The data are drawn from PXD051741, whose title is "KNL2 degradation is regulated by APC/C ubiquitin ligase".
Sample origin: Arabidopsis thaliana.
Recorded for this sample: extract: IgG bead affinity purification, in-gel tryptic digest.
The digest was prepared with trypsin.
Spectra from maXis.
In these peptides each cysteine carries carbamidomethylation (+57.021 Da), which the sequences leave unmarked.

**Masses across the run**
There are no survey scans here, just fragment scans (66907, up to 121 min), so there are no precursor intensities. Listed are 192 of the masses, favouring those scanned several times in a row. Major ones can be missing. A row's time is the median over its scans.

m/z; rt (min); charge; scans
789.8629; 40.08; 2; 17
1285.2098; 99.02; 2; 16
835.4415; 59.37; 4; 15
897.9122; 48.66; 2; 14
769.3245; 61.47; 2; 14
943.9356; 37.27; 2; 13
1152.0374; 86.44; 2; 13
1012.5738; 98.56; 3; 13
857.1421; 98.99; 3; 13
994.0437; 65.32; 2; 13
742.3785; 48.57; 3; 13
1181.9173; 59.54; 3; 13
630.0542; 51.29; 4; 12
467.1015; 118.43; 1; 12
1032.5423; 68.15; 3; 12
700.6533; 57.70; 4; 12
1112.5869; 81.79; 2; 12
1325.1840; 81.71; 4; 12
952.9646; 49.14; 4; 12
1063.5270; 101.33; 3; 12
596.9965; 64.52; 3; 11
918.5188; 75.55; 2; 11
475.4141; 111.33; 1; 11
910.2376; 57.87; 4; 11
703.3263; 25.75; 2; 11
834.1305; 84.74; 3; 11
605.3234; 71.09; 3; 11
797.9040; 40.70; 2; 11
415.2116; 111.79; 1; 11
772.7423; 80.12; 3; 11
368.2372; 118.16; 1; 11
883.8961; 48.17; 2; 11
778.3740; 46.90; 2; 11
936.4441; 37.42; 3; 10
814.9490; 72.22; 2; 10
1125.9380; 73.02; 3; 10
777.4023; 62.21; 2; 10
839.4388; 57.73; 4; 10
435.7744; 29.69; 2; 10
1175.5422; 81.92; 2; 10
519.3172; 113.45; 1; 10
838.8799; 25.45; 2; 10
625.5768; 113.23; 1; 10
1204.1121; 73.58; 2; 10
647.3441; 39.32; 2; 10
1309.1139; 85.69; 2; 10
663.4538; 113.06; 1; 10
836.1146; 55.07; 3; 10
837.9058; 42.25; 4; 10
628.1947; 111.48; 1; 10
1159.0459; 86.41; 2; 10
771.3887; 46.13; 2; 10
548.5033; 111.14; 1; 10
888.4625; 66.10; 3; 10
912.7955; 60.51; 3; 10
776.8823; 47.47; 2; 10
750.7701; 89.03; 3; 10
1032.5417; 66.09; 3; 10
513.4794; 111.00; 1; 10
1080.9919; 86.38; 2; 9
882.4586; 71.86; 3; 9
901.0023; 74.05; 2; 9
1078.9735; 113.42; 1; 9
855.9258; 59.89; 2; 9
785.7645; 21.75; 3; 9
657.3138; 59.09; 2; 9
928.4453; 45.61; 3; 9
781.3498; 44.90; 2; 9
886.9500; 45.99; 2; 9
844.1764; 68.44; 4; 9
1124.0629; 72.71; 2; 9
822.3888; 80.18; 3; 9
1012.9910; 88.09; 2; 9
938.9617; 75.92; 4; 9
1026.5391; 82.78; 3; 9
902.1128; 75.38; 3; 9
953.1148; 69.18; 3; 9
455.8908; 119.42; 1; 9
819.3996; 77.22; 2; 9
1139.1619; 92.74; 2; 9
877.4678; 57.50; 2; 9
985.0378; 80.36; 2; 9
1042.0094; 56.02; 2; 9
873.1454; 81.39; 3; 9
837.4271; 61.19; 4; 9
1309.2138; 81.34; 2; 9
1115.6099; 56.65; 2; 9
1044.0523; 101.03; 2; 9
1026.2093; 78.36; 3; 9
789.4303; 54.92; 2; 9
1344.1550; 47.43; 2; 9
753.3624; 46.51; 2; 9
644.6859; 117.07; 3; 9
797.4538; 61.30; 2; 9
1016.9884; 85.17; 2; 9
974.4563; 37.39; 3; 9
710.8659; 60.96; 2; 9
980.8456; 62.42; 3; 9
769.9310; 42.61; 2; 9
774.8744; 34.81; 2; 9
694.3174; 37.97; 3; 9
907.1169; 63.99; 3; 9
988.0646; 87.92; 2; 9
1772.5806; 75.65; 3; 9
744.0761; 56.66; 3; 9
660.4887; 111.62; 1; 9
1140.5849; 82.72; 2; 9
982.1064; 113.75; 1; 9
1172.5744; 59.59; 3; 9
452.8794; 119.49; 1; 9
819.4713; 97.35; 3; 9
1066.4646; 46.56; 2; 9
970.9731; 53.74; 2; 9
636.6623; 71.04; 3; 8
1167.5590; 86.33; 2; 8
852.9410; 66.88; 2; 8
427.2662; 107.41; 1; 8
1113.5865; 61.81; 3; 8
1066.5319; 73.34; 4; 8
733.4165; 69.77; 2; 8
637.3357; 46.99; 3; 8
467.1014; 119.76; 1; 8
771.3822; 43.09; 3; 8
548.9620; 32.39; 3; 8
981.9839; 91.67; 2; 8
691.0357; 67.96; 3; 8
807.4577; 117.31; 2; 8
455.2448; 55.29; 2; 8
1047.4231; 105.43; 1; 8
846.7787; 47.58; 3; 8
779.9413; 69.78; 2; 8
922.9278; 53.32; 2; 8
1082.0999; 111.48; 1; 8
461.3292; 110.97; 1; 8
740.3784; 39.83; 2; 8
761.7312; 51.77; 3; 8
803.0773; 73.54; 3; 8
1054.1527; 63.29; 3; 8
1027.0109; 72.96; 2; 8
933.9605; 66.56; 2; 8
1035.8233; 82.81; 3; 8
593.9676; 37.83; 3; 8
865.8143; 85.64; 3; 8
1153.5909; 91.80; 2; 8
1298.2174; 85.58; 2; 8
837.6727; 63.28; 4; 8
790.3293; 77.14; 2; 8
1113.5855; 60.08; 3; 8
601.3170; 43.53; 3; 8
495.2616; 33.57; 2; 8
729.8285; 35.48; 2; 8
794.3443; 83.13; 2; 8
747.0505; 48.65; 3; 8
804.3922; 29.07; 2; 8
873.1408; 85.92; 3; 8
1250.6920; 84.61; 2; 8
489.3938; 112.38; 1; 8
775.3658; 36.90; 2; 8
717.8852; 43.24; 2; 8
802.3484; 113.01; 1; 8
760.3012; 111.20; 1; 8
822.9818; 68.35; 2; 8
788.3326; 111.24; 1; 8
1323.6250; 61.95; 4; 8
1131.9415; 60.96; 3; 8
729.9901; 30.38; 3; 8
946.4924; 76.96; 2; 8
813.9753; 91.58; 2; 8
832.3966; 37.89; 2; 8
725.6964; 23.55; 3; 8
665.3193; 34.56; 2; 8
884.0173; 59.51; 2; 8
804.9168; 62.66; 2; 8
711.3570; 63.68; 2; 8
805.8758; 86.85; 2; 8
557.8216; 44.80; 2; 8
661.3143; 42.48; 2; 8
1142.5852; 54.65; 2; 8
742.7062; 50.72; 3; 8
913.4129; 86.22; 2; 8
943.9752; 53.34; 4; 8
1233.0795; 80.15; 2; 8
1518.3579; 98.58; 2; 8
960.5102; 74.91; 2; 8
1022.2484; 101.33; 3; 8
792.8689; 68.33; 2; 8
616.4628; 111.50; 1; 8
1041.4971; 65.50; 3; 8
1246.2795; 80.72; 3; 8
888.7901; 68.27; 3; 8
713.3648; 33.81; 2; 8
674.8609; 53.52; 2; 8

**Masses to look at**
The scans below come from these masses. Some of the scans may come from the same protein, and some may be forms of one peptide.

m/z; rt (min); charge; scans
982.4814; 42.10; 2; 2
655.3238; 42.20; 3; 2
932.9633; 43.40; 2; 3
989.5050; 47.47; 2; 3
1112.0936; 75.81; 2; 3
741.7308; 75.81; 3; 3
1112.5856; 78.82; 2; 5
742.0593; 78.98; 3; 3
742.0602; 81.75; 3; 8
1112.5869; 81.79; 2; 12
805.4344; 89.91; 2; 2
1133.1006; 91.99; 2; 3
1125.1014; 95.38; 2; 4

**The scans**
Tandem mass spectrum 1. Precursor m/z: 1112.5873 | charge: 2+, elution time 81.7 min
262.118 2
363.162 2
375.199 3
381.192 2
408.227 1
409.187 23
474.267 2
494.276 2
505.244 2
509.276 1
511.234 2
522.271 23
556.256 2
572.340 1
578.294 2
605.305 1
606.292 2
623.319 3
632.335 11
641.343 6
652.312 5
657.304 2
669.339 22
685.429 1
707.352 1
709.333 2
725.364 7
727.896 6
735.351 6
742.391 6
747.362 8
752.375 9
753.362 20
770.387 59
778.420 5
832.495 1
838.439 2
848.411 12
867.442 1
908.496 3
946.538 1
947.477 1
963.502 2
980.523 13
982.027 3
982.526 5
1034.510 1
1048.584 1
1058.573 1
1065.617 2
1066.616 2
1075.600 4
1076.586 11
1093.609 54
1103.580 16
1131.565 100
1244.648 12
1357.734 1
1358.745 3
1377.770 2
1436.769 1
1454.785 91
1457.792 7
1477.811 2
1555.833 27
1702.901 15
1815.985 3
First choice: NFFLFTPLLPSVTN[Deamidated]GTVEAR (secure)
From: External alternative NAD(P)H-ubiquinone oxidoreductase B4, mitochondrial (NDB4, Q9SKT7)
Peaks accounted for: 262.118 b2+, 375.199 y3+, 381.192 a3+, 408.227 internal-FFL, 409.187 b3+, 474.267 y4+, 494.276 a4+, 505.244 b4-NH3+, 509.276 internal-FLFT, 522.271 b4+, 632.335 y6+, 641.343 a5+, 652.312 b5-NH3+, 669.339 b5+, 727.896 y14++, 742.391 a6+, 747.362 y7+, 752.375 b6-H2O+, 753.362 b6-NH3+, 770.387 b6+, 778.420 y15++, 848.411 y8+, 867.442 b7+, 908.496 y17++, 947.477 y9+, 963.502 b8-NH3+, 980.523 b8+, 982.027 y18++, 982.526 y18++ 13C, 1034.510 y10+, 1065.617 a9+, 1066.616 a9+ 13C, 1075.600 b9-H2O+, 1076.586 b9-NH3+, 1093.609 b9+, 1103.580 prec-H2O++, 1131.565 y11+, 1244.648 y12+, 1357.734 y13+, 1358.745 b12-H2O+, 1436.769 y14-H2O+, 1454.785 y14+, 1477.811 b13+, 1555.833 y15+, 1702.901 y16+, 1815.985 y17+

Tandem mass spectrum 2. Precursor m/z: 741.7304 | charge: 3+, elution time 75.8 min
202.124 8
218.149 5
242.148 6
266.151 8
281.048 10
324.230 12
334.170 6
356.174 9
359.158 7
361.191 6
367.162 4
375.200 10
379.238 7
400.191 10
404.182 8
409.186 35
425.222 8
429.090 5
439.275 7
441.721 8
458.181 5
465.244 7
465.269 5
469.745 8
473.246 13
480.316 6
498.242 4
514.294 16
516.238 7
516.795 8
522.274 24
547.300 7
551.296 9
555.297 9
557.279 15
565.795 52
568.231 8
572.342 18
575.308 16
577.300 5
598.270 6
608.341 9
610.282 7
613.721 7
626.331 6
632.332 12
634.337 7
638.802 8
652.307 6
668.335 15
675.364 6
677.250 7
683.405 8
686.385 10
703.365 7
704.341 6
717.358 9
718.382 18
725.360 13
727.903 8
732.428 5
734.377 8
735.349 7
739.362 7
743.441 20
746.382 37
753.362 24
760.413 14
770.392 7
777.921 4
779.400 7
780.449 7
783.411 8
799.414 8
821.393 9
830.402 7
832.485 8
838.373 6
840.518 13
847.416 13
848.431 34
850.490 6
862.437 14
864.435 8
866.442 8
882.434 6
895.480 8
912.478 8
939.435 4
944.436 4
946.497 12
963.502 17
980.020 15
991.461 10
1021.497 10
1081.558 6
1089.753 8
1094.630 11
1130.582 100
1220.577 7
Compared with scan 1, this peptide measures about 0.99 Da lighter. The peaks in common include scan 1's b3+, b4+, b6+, y3+ and y6+. Moved by the same mass, divided by the ion's charge: that scan's y7+ to 746.382, y8+ to 847.416, y9+ to 946.497, y11+ to 1130.582, y15++ to 777.921.
First choice: NFFLFTPLLPSVTNGTVEAR (secure)
From: External alternative NAD(P)H-ubiquinone oxidoreductase B4, mitochondrial (NDB4, Q9SKT7)
Peaks accounted for: 324.230 internal-PLL, 375.200 y3+, 409.186 b3+, 465.244 y9-NH3++, 522.274 b4+, 555.297 internal-FFLF, 557.279 y11-NH3++, 565.795 y11++, 575.308 y5+, 632.332 y6+, 652.307 b5-NH3+, 746.382 y7+, 753.362 b6-NH3+, 770.392 b6+, 777.921 y15++, 830.402 y8-NH3+, 847.416 y8+, 946.497 y9+, 963.502 b8-NH3+, 1130.582 y11+

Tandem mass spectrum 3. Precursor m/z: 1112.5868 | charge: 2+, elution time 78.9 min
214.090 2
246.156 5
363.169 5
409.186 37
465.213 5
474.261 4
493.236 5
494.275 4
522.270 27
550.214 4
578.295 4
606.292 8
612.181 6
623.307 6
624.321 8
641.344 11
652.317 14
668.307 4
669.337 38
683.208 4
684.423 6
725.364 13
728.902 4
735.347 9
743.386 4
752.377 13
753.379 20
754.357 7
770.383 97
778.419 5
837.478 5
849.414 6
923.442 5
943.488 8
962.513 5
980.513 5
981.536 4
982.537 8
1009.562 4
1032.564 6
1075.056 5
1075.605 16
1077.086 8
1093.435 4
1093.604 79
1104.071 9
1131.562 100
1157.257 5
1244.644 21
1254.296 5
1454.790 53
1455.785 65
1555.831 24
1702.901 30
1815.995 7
Same precursor as scan 1, but 3 min earlier. Shared peaks include scan 1's y4+, y11+, y12+, y14+, y15+, y15++, y16+ and y17+.
First choice: NFFLFTPLLPSVTN[Deamidated]GTVEAR (favoured)
From: External alternative NAD(P)H-ubiquinone oxidoreductase B4, mitochondrial (NDB4, Q9SKT7), if the peptide is right
Peaks accounted for: 246.156 y2+, 409.186 b3+, 474.261 y4+, 494.275 a4+, 522.270 b4+, 641.344 a5+, 652.317 b5-NH3+, 669.337 b5+, 752.377 b6-H2O+, 770.383 b6+, 778.419 y15++, 962.513 b8-H2O+, 980.513 b8+, 1075.605 b9-H2O+, 1093.604 b9+, 1104.071 prec-NH3++, 1131.562 y11+, 1244.644 y12+, 1454.790 y14+, 1455.785 y14+ 13C, 1555.831 y15+, 1702.901 y16+, 1815.995 y17+

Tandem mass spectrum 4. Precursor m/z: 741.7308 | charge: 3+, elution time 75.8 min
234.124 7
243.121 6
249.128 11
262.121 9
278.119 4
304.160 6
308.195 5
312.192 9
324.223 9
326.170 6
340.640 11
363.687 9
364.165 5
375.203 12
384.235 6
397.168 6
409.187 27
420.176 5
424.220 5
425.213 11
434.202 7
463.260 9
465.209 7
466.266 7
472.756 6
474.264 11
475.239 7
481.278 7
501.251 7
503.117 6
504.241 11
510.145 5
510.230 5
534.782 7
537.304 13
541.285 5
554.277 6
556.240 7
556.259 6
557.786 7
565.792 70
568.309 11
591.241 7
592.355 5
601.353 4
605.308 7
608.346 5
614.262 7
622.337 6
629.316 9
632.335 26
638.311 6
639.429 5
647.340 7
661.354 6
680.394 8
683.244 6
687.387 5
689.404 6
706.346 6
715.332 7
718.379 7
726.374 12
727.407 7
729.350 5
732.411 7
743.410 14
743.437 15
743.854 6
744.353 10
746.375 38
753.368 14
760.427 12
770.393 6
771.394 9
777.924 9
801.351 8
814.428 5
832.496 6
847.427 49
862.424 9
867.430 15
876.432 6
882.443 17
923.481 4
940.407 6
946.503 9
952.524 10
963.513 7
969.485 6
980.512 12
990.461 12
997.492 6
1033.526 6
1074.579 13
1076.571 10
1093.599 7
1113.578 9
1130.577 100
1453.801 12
The same precursor as scan 2 and at about the same time. The peaks in common include that scan's y3+, y6+, y7+, y8+, y9+, y11+, y11++ and y15++.
First choice: NFFLFTPLLPSVTNGTVEAR (secure)
From: External alternative NAD(P)H-ubiquinone oxidoreductase B4, mitochondrial (NDB4, Q9SKT7)
Peaks accounted for: 234.124 a2+, 262.121 b2+, 312.192 internal-TPL, 375.203 y3+, 409.187 b3+, 424.220 y8++, 474.264 y4+, 565.792 y11++, 622.337 y12++, 632.335 y6+, 727.407 y14++, 729.350 y7-NH3+, 746.375 y7+, 753.368 b6-NH3+, 770.393 b6+, 777.924 y15++, 847.427 y8+, 867.430 b7+, 946.503 y9+, 952.524 a8+, 963.513 b8-NH3+, 980.512 b8+, 1033.526 y10+, 1076.571 b9-NH3+, 1093.599 b9+, 1130.577 y11+, 1453.801 y14+

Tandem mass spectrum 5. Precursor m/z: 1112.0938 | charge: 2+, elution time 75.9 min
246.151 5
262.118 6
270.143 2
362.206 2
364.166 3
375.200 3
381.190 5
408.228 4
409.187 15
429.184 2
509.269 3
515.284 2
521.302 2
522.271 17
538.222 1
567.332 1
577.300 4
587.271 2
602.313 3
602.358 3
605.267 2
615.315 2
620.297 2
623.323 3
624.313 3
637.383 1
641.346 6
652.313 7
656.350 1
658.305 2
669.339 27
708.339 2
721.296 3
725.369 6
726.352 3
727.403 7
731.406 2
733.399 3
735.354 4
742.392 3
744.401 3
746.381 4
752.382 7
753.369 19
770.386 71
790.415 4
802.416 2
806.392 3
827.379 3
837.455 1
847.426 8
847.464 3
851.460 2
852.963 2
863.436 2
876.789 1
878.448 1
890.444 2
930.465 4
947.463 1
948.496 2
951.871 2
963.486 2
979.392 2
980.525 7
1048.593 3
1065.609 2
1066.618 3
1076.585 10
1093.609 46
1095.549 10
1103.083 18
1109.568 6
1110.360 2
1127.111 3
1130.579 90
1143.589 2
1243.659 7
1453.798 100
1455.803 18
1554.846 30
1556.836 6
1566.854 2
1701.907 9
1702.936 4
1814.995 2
The same neutral mass as scan 4, at another charge and at about the same time. Recurring here: scan 4's b8+, b9+, y3+, y7+, y8+, y11+, y14+ and y14++.
First choice: NFFLFTPLLPSVTNGTVEAR (secure)
From: External alternative NAD(P)H-ubiquinone oxidoreductase B4, mitochondrial (NDB4, Q9SKT7)
Peaks accounted for: 262.118 b2+, 362.206 internal-LFT, 375.200 y3+, 381.190 a3+, 408.228 internal-FFL, 409.187 b3+, 522.271 b4+, 615.315 y6-NH3+, 641.346 a5+, 652.313 b5-NH3+, 669.339 b5+, 727.403 y14++, 742.392 a6+, 746.381 y7+, 752.382 b6-H2O+, 770.386 b6+, 847.426 y8+, 851.460 y16++, 980.525 b8+, 1065.609 a9+, 1076.585 b9-NH3+, 1093.609 b9+, 1103.083 prec-H2O++, 1130.579 y11+, 1243.659 y12+, 1453.798 y14+, 1554.846 y15+, 1701.907 y16+, 1814.995 y17+

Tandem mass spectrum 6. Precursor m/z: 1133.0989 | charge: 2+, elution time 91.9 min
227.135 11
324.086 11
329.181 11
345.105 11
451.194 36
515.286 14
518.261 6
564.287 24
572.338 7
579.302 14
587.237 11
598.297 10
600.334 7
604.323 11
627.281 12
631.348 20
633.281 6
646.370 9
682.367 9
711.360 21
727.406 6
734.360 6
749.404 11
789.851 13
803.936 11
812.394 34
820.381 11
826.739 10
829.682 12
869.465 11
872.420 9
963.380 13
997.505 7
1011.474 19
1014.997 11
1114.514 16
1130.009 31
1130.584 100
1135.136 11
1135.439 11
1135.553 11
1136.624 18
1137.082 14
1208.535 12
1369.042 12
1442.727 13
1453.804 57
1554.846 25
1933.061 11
First choice: [Acetyl]-NFFLFTPLLPSVTNGTVEAR (uncertain)
From: External alternative NAD(P)H-ubiquinone oxidoreductase B4, mitochondrial (NDB4, Q9SKT7), if the peptide is right
Peaks accounted for: 451.194 b3+, 564.287 b4+, 711.360 b5+, 727.406 y14++, 812.394 b6+, 1130.584 y11+, 1453.804 y14+, 1554.846 y15+

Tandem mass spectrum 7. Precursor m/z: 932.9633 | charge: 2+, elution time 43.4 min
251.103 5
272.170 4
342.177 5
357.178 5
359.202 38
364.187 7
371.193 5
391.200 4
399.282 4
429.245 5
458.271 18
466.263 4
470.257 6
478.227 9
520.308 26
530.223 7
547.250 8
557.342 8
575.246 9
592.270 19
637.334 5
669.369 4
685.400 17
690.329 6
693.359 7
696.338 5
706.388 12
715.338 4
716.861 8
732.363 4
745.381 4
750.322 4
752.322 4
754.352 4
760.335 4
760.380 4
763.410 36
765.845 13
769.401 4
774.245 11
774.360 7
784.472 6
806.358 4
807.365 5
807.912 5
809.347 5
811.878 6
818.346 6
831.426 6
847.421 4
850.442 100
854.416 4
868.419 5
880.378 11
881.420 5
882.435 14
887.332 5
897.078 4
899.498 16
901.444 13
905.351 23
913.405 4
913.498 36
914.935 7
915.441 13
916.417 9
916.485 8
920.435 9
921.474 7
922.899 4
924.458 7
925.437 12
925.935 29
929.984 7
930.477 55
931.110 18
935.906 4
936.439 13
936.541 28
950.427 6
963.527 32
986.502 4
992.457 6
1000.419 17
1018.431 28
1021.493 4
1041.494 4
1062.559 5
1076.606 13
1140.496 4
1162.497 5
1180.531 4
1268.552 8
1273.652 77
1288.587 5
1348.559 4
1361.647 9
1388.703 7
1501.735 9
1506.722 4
First choice: SYLNNPNYDVQVVSPR (secure)
From: External alternative NAD(P)H-ubiquinone oxidoreductase B4, mitochondrial (NDB4, Q9SKT7)
Peaks accounted for: 251.103 b2+, 272.170 y2+, 342.177 y3-NH3+, 359.202 y3+, 364.187 b3+, 391.200 internal-YLN, 458.271 y4+, 478.227 b4+, 557.342 y5+, 575.246 b5-NH3+, 592.270 b5+, 637.334 y11++, 685.400 y6+, 784.472 y7+, 807.912 y14++, 899.498 y8+, 924.458 prec-NH3++, 1062.559 y9+, 1162.497 b10-H2O+, 1180.531 b10+, 1273.652 y11+, 1501.735 y13+, 1506.722 b13+

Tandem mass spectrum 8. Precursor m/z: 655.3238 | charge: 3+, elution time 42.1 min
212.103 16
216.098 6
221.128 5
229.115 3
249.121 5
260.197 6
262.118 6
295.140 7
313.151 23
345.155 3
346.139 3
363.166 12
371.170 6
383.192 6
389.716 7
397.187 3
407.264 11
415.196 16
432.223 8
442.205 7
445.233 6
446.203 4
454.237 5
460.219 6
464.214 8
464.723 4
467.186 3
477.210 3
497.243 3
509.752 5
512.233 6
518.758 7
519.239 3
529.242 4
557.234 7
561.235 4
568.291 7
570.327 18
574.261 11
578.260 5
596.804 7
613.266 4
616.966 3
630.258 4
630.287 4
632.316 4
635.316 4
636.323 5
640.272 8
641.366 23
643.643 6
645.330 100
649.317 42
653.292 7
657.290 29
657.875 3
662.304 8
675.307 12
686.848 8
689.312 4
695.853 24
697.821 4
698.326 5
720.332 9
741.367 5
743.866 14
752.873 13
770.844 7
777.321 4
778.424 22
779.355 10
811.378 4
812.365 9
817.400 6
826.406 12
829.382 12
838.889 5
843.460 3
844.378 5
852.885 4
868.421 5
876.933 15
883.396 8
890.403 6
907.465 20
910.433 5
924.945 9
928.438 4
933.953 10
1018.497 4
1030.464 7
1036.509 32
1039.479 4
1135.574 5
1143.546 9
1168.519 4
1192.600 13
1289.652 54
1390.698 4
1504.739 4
First choice: PNTFNTPGVEEHAYFLK (secure)
From: External alternative NAD(P)H-ubiquinone oxidoreductase B4, mitochondrial (NDB4, Q9SKT7)
Peaks accounted for: 212.103 b2+, 216.098 internal-NT, 221.128 internal-TF-CO, 249.121 internal-TF, 260.197 y2+, 262.118 internal-FN, 295.140 b3-H2O+, 313.151 b3+, 345.155 internal-NTF-H2O, 363.166 internal-NTF, 383.192 internal-PGVE, 389.716 y6++, 407.264 y3+, 432.223 a4+, 442.205 b4-H2O+, 445.233 y7-H2O++, 454.237 y7++, 460.219 b4+, 464.214 internal-TFNT, 467.186 internal-EEHA, 477.210 internal-NTFN, 509.752 y8-H2O++, 512.233 internal-PGVEE, 518.758 y8++, 557.234 b5-NH3+, 568.291 y9++, 570.327 y4+, 574.261 b5+, 596.804 y10++, 636.323 y11-H2O++, 641.366 y5+, 645.330 y11++, 649.317 prec-H2O+++, 653.292 b12-H2O++, 662.304 b12++, 675.307 b6+, 686.848 y12-H2O++, 689.312 b13-NH3++, 695.853 y12++, 697.821 b13++, 698.326 b13++ 13C, 743.866 y13-H2O++, 752.873 y13++, 770.844 b14-NH3++, 778.424 y6+, 779.355 b14++, 811.378 b8-H2O+, 817.400 y14-H2O++, 826.406 y14++, 829.382 b8+, 844.378 b15-NH3++, 852.885 b15++, 868.421 y15-NH3++, 876.933 y15++, 907.465 y7+, 910.433 b9-H2O+, 924.945 y16-H2O++, 933.953 y16++, 1018.497 y8-H2O+, 1036.509 y8+, 1039.479 b10-H2O+, 1135.574 y9+, 1168.519 b11-H2O+, 1192.600 y10+, 1289.652 y11+, 1390.698 y12+, 1504.739 y13+

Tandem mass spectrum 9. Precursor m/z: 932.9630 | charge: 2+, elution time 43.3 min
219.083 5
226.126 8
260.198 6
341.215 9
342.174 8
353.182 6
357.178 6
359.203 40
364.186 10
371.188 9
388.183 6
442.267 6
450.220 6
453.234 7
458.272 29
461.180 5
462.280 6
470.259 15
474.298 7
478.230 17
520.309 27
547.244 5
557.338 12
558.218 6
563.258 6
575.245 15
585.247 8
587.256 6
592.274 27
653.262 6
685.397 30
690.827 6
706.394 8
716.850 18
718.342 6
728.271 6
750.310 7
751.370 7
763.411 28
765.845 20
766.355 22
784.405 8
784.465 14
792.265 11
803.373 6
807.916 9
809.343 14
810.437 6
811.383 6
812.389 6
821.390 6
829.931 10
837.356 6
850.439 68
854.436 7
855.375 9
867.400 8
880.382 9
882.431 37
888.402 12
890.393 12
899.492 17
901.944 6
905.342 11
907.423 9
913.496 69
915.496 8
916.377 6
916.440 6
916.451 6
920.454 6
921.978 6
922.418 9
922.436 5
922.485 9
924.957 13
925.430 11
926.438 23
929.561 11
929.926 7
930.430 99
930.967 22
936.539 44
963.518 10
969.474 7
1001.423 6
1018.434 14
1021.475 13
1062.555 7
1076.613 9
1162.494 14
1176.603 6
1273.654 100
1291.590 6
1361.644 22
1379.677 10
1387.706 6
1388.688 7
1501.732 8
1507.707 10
The same precursor as scan 7 and at about the same time. Shared peaks include scan 7's y5+, y6+, y7+, y8+, y9+, y11+, y13+ and y14++.
First choice: SYLNNPNYDVQVVSPR (secure)
From: External alternative NAD(P)H-ubiquinone oxidoreductase B4, mitochondrial (NDB4, Q9SKT7)
Peaks accounted for: 342.174 y3-NH3+, 359.203 y3+, 364.186 b3+, 458.272 y4+, 478.230 b4+, 557.338 y5+, 575.245 b5-NH3+, 592.274 b5+, 685.397 y6+, 751.370 y13++, 784.465 y7+, 803.373 b7+, 807.916 y14++, 899.492 y8+, 1062.555 y9+, 1176.603 y10+, 1273.654 y11+, 1387.706 y12+, 1501.732 y13+

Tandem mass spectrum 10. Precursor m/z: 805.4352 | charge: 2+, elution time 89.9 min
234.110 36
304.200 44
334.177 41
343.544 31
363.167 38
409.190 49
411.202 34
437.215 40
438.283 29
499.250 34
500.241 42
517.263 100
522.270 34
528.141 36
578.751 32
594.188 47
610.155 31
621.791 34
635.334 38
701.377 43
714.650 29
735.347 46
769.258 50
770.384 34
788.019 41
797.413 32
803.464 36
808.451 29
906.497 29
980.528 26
Compared with scan 2, this peptide measures about 613.31 Da lighter. Recurring here: that scan's b3+, b4+ and b6+. Shifted by that mass: that scan's y11+ to 517.263 (y5+ here).
First choice: NFFLFTPLLPSVTN (probable)
From: External alternative NAD(P)H-ubiquinone oxidoreductase B4, mitochondrial (NDB4, Q9SKT7)
Peaks accounted for: 234.110 y2+, 409.190 b3+, 499.250 y5-H2O+, 500.241 y5-NH3+, 517.263 y5+, 522.270 b4+, 770.384 b6+, 980.528 b8+

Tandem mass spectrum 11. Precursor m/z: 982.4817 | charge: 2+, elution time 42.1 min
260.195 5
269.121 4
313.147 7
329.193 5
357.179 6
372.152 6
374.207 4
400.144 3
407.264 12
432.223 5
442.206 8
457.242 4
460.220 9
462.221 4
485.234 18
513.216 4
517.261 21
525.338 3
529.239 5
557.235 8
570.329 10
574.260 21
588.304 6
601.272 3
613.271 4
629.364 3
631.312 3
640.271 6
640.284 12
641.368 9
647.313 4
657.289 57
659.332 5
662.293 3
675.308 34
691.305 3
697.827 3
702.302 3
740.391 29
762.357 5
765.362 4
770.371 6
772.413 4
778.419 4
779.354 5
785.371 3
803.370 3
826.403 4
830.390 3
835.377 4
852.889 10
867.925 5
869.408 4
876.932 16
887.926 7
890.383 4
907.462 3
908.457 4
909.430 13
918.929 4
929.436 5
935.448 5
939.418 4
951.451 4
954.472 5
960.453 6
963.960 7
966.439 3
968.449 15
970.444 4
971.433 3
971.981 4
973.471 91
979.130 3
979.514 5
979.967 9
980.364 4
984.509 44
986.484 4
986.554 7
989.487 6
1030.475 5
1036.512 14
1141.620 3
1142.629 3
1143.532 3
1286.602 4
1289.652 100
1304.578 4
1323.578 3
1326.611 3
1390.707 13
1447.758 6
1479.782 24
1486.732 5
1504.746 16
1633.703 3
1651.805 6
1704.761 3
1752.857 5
The same neutral mass as scan 8, at another charge and at about the same time. The peaks in common include scan 8's y6+, y7+, y8+, y11+, y12+, y13+, y14++ and y15++.
First choice: PNTFNTPGVEEHAYFLK (secure)
From: External alternative NAD(P)H-ubiquinone oxidoreductase B4, mitochondrial (NDB4, Q9SKT7)
Peaks accounted for: 260.195 y2+, 313.147 b3+, 407.264 y3+, 432.223 a4+, 442.206 b4-H2O+, 460.220 b4+, 557.235 b5-NH3+, 570.329 y4+, 574.260 b5+, 641.368 y5+, 647.313 a6+, 657.289 b6-H2O+, 662.293 b12++, 675.308 b6+, 697.827 b13++, 778.419 y6+, 779.354 b14++, 826.403 y14++, 852.889 b15++, 867.925 y15-H2O++, 876.932 y15++, 907.462 y7+, 909.430 b16++, 973.471 prec-H2O++, 1036.512 y8+, 1289.652 y11+, 1323.578 b12+, 1390.707 y12+, 1486.732 y13-H2O+, 1504.746 y13+, 1651.805 y14+, 1704.761 b15+, 1752.857 y15+

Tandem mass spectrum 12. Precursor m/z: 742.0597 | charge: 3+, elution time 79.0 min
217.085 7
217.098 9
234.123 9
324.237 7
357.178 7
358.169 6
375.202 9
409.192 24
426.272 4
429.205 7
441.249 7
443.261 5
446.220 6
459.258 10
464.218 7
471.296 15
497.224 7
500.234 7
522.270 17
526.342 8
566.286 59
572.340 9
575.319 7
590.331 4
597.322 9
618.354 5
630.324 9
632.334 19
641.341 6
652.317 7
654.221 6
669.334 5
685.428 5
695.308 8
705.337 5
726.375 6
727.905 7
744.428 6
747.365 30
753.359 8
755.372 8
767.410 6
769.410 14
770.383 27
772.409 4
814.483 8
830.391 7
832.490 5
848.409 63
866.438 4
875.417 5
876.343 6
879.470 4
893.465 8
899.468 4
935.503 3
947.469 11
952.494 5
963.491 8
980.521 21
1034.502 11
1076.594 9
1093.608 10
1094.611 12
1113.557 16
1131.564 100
The same neutral mass as scan 1, at another charge, but 3 min earlier. Shared peaks include that scan's y3+, y6+, y7+, y8+, y9+, y10+, y11+ and y14++.
First choice: NFFLFTPLLPSVTN[Deamidated]GTVEAR (secure)
From: External alternative NAD(P)H-ubiquinone oxidoreductase B4, mitochondrial (NDB4, Q9SKT7)
Peaks accounted for: 234.123 a2+, 358.169 y3-NH3+, 375.202 y3+, 409.192 b3+, 459.258 internal-LFTP, 500.234 internal-PSVTN[Deamidated], 522.270 b4+, 566.286 y11++, 575.319 y5+, 632.334 y6+, 641.341 a5+, 652.317 b5-NH3+, 669.334 b5+, 727.905 y14++, 747.365 y7+, 753.359 b6-NH3+, 769.410 y15-H2O++, 770.383 b6+, 830.391 y8-H2O+, 848.409 y8+, 947.469 y9+, 963.491 b8-NH3+, 980.521 b8+, 1034.502 y10+, 1076.594 b9-NH3+, 1093.608 b9+, 1094.611 b9+ 13C, 1113.557 y11-H2O+, 1131.564 y11+

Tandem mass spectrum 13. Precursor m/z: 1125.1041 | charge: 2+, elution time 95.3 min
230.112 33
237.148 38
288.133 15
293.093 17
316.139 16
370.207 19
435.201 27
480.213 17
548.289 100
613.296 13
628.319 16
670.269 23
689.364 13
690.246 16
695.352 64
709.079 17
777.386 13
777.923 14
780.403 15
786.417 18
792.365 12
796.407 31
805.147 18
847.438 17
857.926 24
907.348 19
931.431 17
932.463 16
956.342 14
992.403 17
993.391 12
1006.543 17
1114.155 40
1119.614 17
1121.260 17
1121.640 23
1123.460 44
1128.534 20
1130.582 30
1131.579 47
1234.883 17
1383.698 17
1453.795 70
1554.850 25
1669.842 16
First choice: [Delta:H(2)C(2)]-NFFLFTPLLPSVTNGTVEAR (uncertain)
From: External alternative NAD(P)H-ubiquinone oxidoreductase B4, mitochondrial (NDB4, Q9SKT7), if the peptide is right
Peaks accounted for: 288.133 b2+, 435.201 b3+, 548.289 b4+, 695.352 b5+, 777.923 y15++, 796.407 b6+, 847.438 y8+, 1006.543 b8+, 1119.614 b9+, 1130.582 y11+, 1453.795 y14+, 1554.850 y15+

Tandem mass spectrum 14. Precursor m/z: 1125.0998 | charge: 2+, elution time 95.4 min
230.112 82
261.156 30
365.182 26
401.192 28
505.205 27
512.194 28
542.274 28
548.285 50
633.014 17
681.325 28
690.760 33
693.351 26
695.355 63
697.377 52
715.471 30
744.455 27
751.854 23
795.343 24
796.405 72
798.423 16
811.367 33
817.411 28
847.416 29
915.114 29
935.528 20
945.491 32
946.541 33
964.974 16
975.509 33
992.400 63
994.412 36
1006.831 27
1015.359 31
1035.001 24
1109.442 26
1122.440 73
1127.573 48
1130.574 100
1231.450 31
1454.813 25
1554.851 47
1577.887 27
First choice: [Delta:H(2)C(2)]-NFFLFTPLLPSVTNGTVEAR (uncertain)
From: External alternative NAD(P)H-ubiquinone oxidoreductase B4, mitochondrial (NDB4, Q9SKT7), if the peptide is right
Peaks accounted for: 548.285 b4+, 695.355 b5+, 796.405 b6+, 847.416 y8+, 1130.574 y11+, 1554.851 y15+

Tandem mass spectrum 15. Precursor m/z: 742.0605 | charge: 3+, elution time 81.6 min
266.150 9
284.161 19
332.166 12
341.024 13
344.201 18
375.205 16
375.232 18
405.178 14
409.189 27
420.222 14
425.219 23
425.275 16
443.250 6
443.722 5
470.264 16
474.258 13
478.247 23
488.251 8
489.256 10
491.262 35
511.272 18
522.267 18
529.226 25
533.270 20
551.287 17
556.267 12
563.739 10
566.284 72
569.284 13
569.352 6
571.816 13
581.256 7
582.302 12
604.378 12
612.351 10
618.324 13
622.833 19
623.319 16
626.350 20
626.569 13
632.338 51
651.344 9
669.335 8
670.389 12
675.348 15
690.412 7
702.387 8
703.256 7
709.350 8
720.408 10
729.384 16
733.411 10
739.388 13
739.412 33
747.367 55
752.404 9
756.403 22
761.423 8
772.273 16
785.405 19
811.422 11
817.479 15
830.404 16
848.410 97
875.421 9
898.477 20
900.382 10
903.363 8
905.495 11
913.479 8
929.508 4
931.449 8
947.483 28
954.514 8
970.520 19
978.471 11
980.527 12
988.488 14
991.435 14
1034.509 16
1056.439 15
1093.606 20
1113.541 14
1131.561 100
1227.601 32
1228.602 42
The same neutral mass as scan 1, in a different charge state and at about the same time. Shared peaks include that scan's y3+, y4+, y6+, y7+, y8+, y9+, y10+ and y11+.
First choice: NFFLFTPLLPSVTN[Deamidated]GTVEAR (secure)
From: External alternative NAD(P)H-ubiquinone oxidoreductase B4, mitochondrial (NDB4, Q9SKT7)
Peaks accounted for: 266.150 internal-PSV-H2O, 284.161 internal-PSV, 375.205 y3+, 409.189 b3+, 425.275 internal-TPLL, 474.258 y4+, 522.267 b4+, 566.284 y11++, 622.833 y12++, 632.338 y6+, 669.335 b5+, 747.367 y7+, 830.404 y8-H2O+, 848.410 y8+, 947.483 y9+, 980.527 b8+, 1034.509 y10+, 1093.606 b9+, 1113.541 y11-H2O+, 1131.561 y11+, 1227.601 y12-NH3+, 1228.602 y12-NH3+ 13C

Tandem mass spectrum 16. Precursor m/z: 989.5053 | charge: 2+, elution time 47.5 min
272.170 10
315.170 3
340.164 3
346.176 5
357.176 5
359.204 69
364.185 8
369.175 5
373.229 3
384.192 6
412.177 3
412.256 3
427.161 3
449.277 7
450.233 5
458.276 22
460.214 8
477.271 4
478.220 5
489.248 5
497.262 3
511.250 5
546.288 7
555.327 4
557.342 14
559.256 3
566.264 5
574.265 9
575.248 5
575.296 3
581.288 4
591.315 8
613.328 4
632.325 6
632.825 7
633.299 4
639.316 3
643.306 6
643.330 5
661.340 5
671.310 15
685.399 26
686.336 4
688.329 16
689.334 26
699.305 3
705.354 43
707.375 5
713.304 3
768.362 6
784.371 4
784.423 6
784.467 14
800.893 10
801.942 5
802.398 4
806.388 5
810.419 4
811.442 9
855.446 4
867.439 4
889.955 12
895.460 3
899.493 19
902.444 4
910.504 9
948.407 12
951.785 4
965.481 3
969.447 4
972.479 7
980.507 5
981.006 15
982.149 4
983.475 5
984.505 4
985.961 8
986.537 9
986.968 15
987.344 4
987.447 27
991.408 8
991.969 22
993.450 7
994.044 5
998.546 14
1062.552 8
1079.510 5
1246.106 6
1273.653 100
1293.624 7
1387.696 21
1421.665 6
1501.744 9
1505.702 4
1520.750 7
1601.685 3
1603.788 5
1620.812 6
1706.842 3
Compared with scan 7, the neutral mass is about 113.08 Da heavier. The peaks in common include scan 7's y4+, y5+, y6+, y7+, y8+, y9+, y11+ and y13+. Moved by the same mass: scan 7's b2+ to 364.185 (b3+ here), b3+ to 477.271 (b4+ here), b4+ to 591.315 (b5+ here), b5+ to 705.354 (b6+ here), b10+ to 1293.624 (b11+ here).
First choice: LSYLNNPNYDVQVVSPR (secure)
From: External alternative NAD(P)H-ubiquinone oxidoreductase B4, mitochondrial (NDB4, Q9SKT7)
Peaks accounted for: 272.170 y2+, 346.176 b3-H2O+, 359.204 y3+, 364.185 b3+, 449.277 a4+, 458.276 y4+, 477.271 b4+, 557.342 y5+, 591.315 b5+, 685.399 y6+, 688.329 b6-NH3+, 705.354 b6+, 784.467 y7+, 802.398 b7+, 899.493 y8+, 980.507 prec-H2O++, 981.006 prec-NH3++, 1062.552 y9+, 1079.510 b9+, 1273.653 y11+, 1293.624 b11+, 1387.696 y12+, 1421.665 b12+, 1501.744 y13+, 1520.750 b13+, 1706.842 b15+

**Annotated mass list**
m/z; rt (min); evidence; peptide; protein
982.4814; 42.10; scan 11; PNTFNTPGVEEHAYFLK; NDB4
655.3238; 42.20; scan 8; PNTFNTPGVEEHAYFLK; NDB4
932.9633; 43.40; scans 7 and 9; SYLNNPNYDVQVVSPR; NDB4
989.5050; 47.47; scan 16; LSYLNNPNYDVQVVSPR; NDB4
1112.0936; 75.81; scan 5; NFFLFTPLLPSVTNGTVEAR; NDB4
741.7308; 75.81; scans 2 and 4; NFFLFTPLLPSVTNGTVEAR; NDB4
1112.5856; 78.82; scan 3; NFFLFTPLLPSVTN[Deamidated]GTVEAR (uncertain); NDB4, if the peptide is right
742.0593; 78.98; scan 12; NFFLFTPLLPSVTN[Deamidated]GTVEAR; NDB4
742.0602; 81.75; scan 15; NFFLFTPLLPSVTN[Deamidated]GTVEAR; NDB4
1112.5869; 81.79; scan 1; NFFLFTPLLPSVTN[Deamidated]GTVEAR; NDB4
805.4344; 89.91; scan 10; NFFLFTPLLPSVTN; NDB4
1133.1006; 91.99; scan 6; [Acetyl]-NFFLFTPLLPSVTNGTVEAR (only a guess); NDB4, if the peptide is right
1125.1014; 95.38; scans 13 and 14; [Delta:H(2)C(2)]-NFFLFTPLLPSVTNGTVEAR (only a guess); NDB4, if the peptide is right

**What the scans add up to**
- Scans 1, 2, 4, 5, 7, 8, 9, 10, 11, 12, 15 and 16: 5 peptides of External alternative NAD(P)H-ubiquinone oxidoreductase B4, mitochondrial (NDB4, Q9SKT7). These scans cover residues 79-115 and 178-194 of its 582 residues. Scans 3, 6, 13 and 14 may belong here too.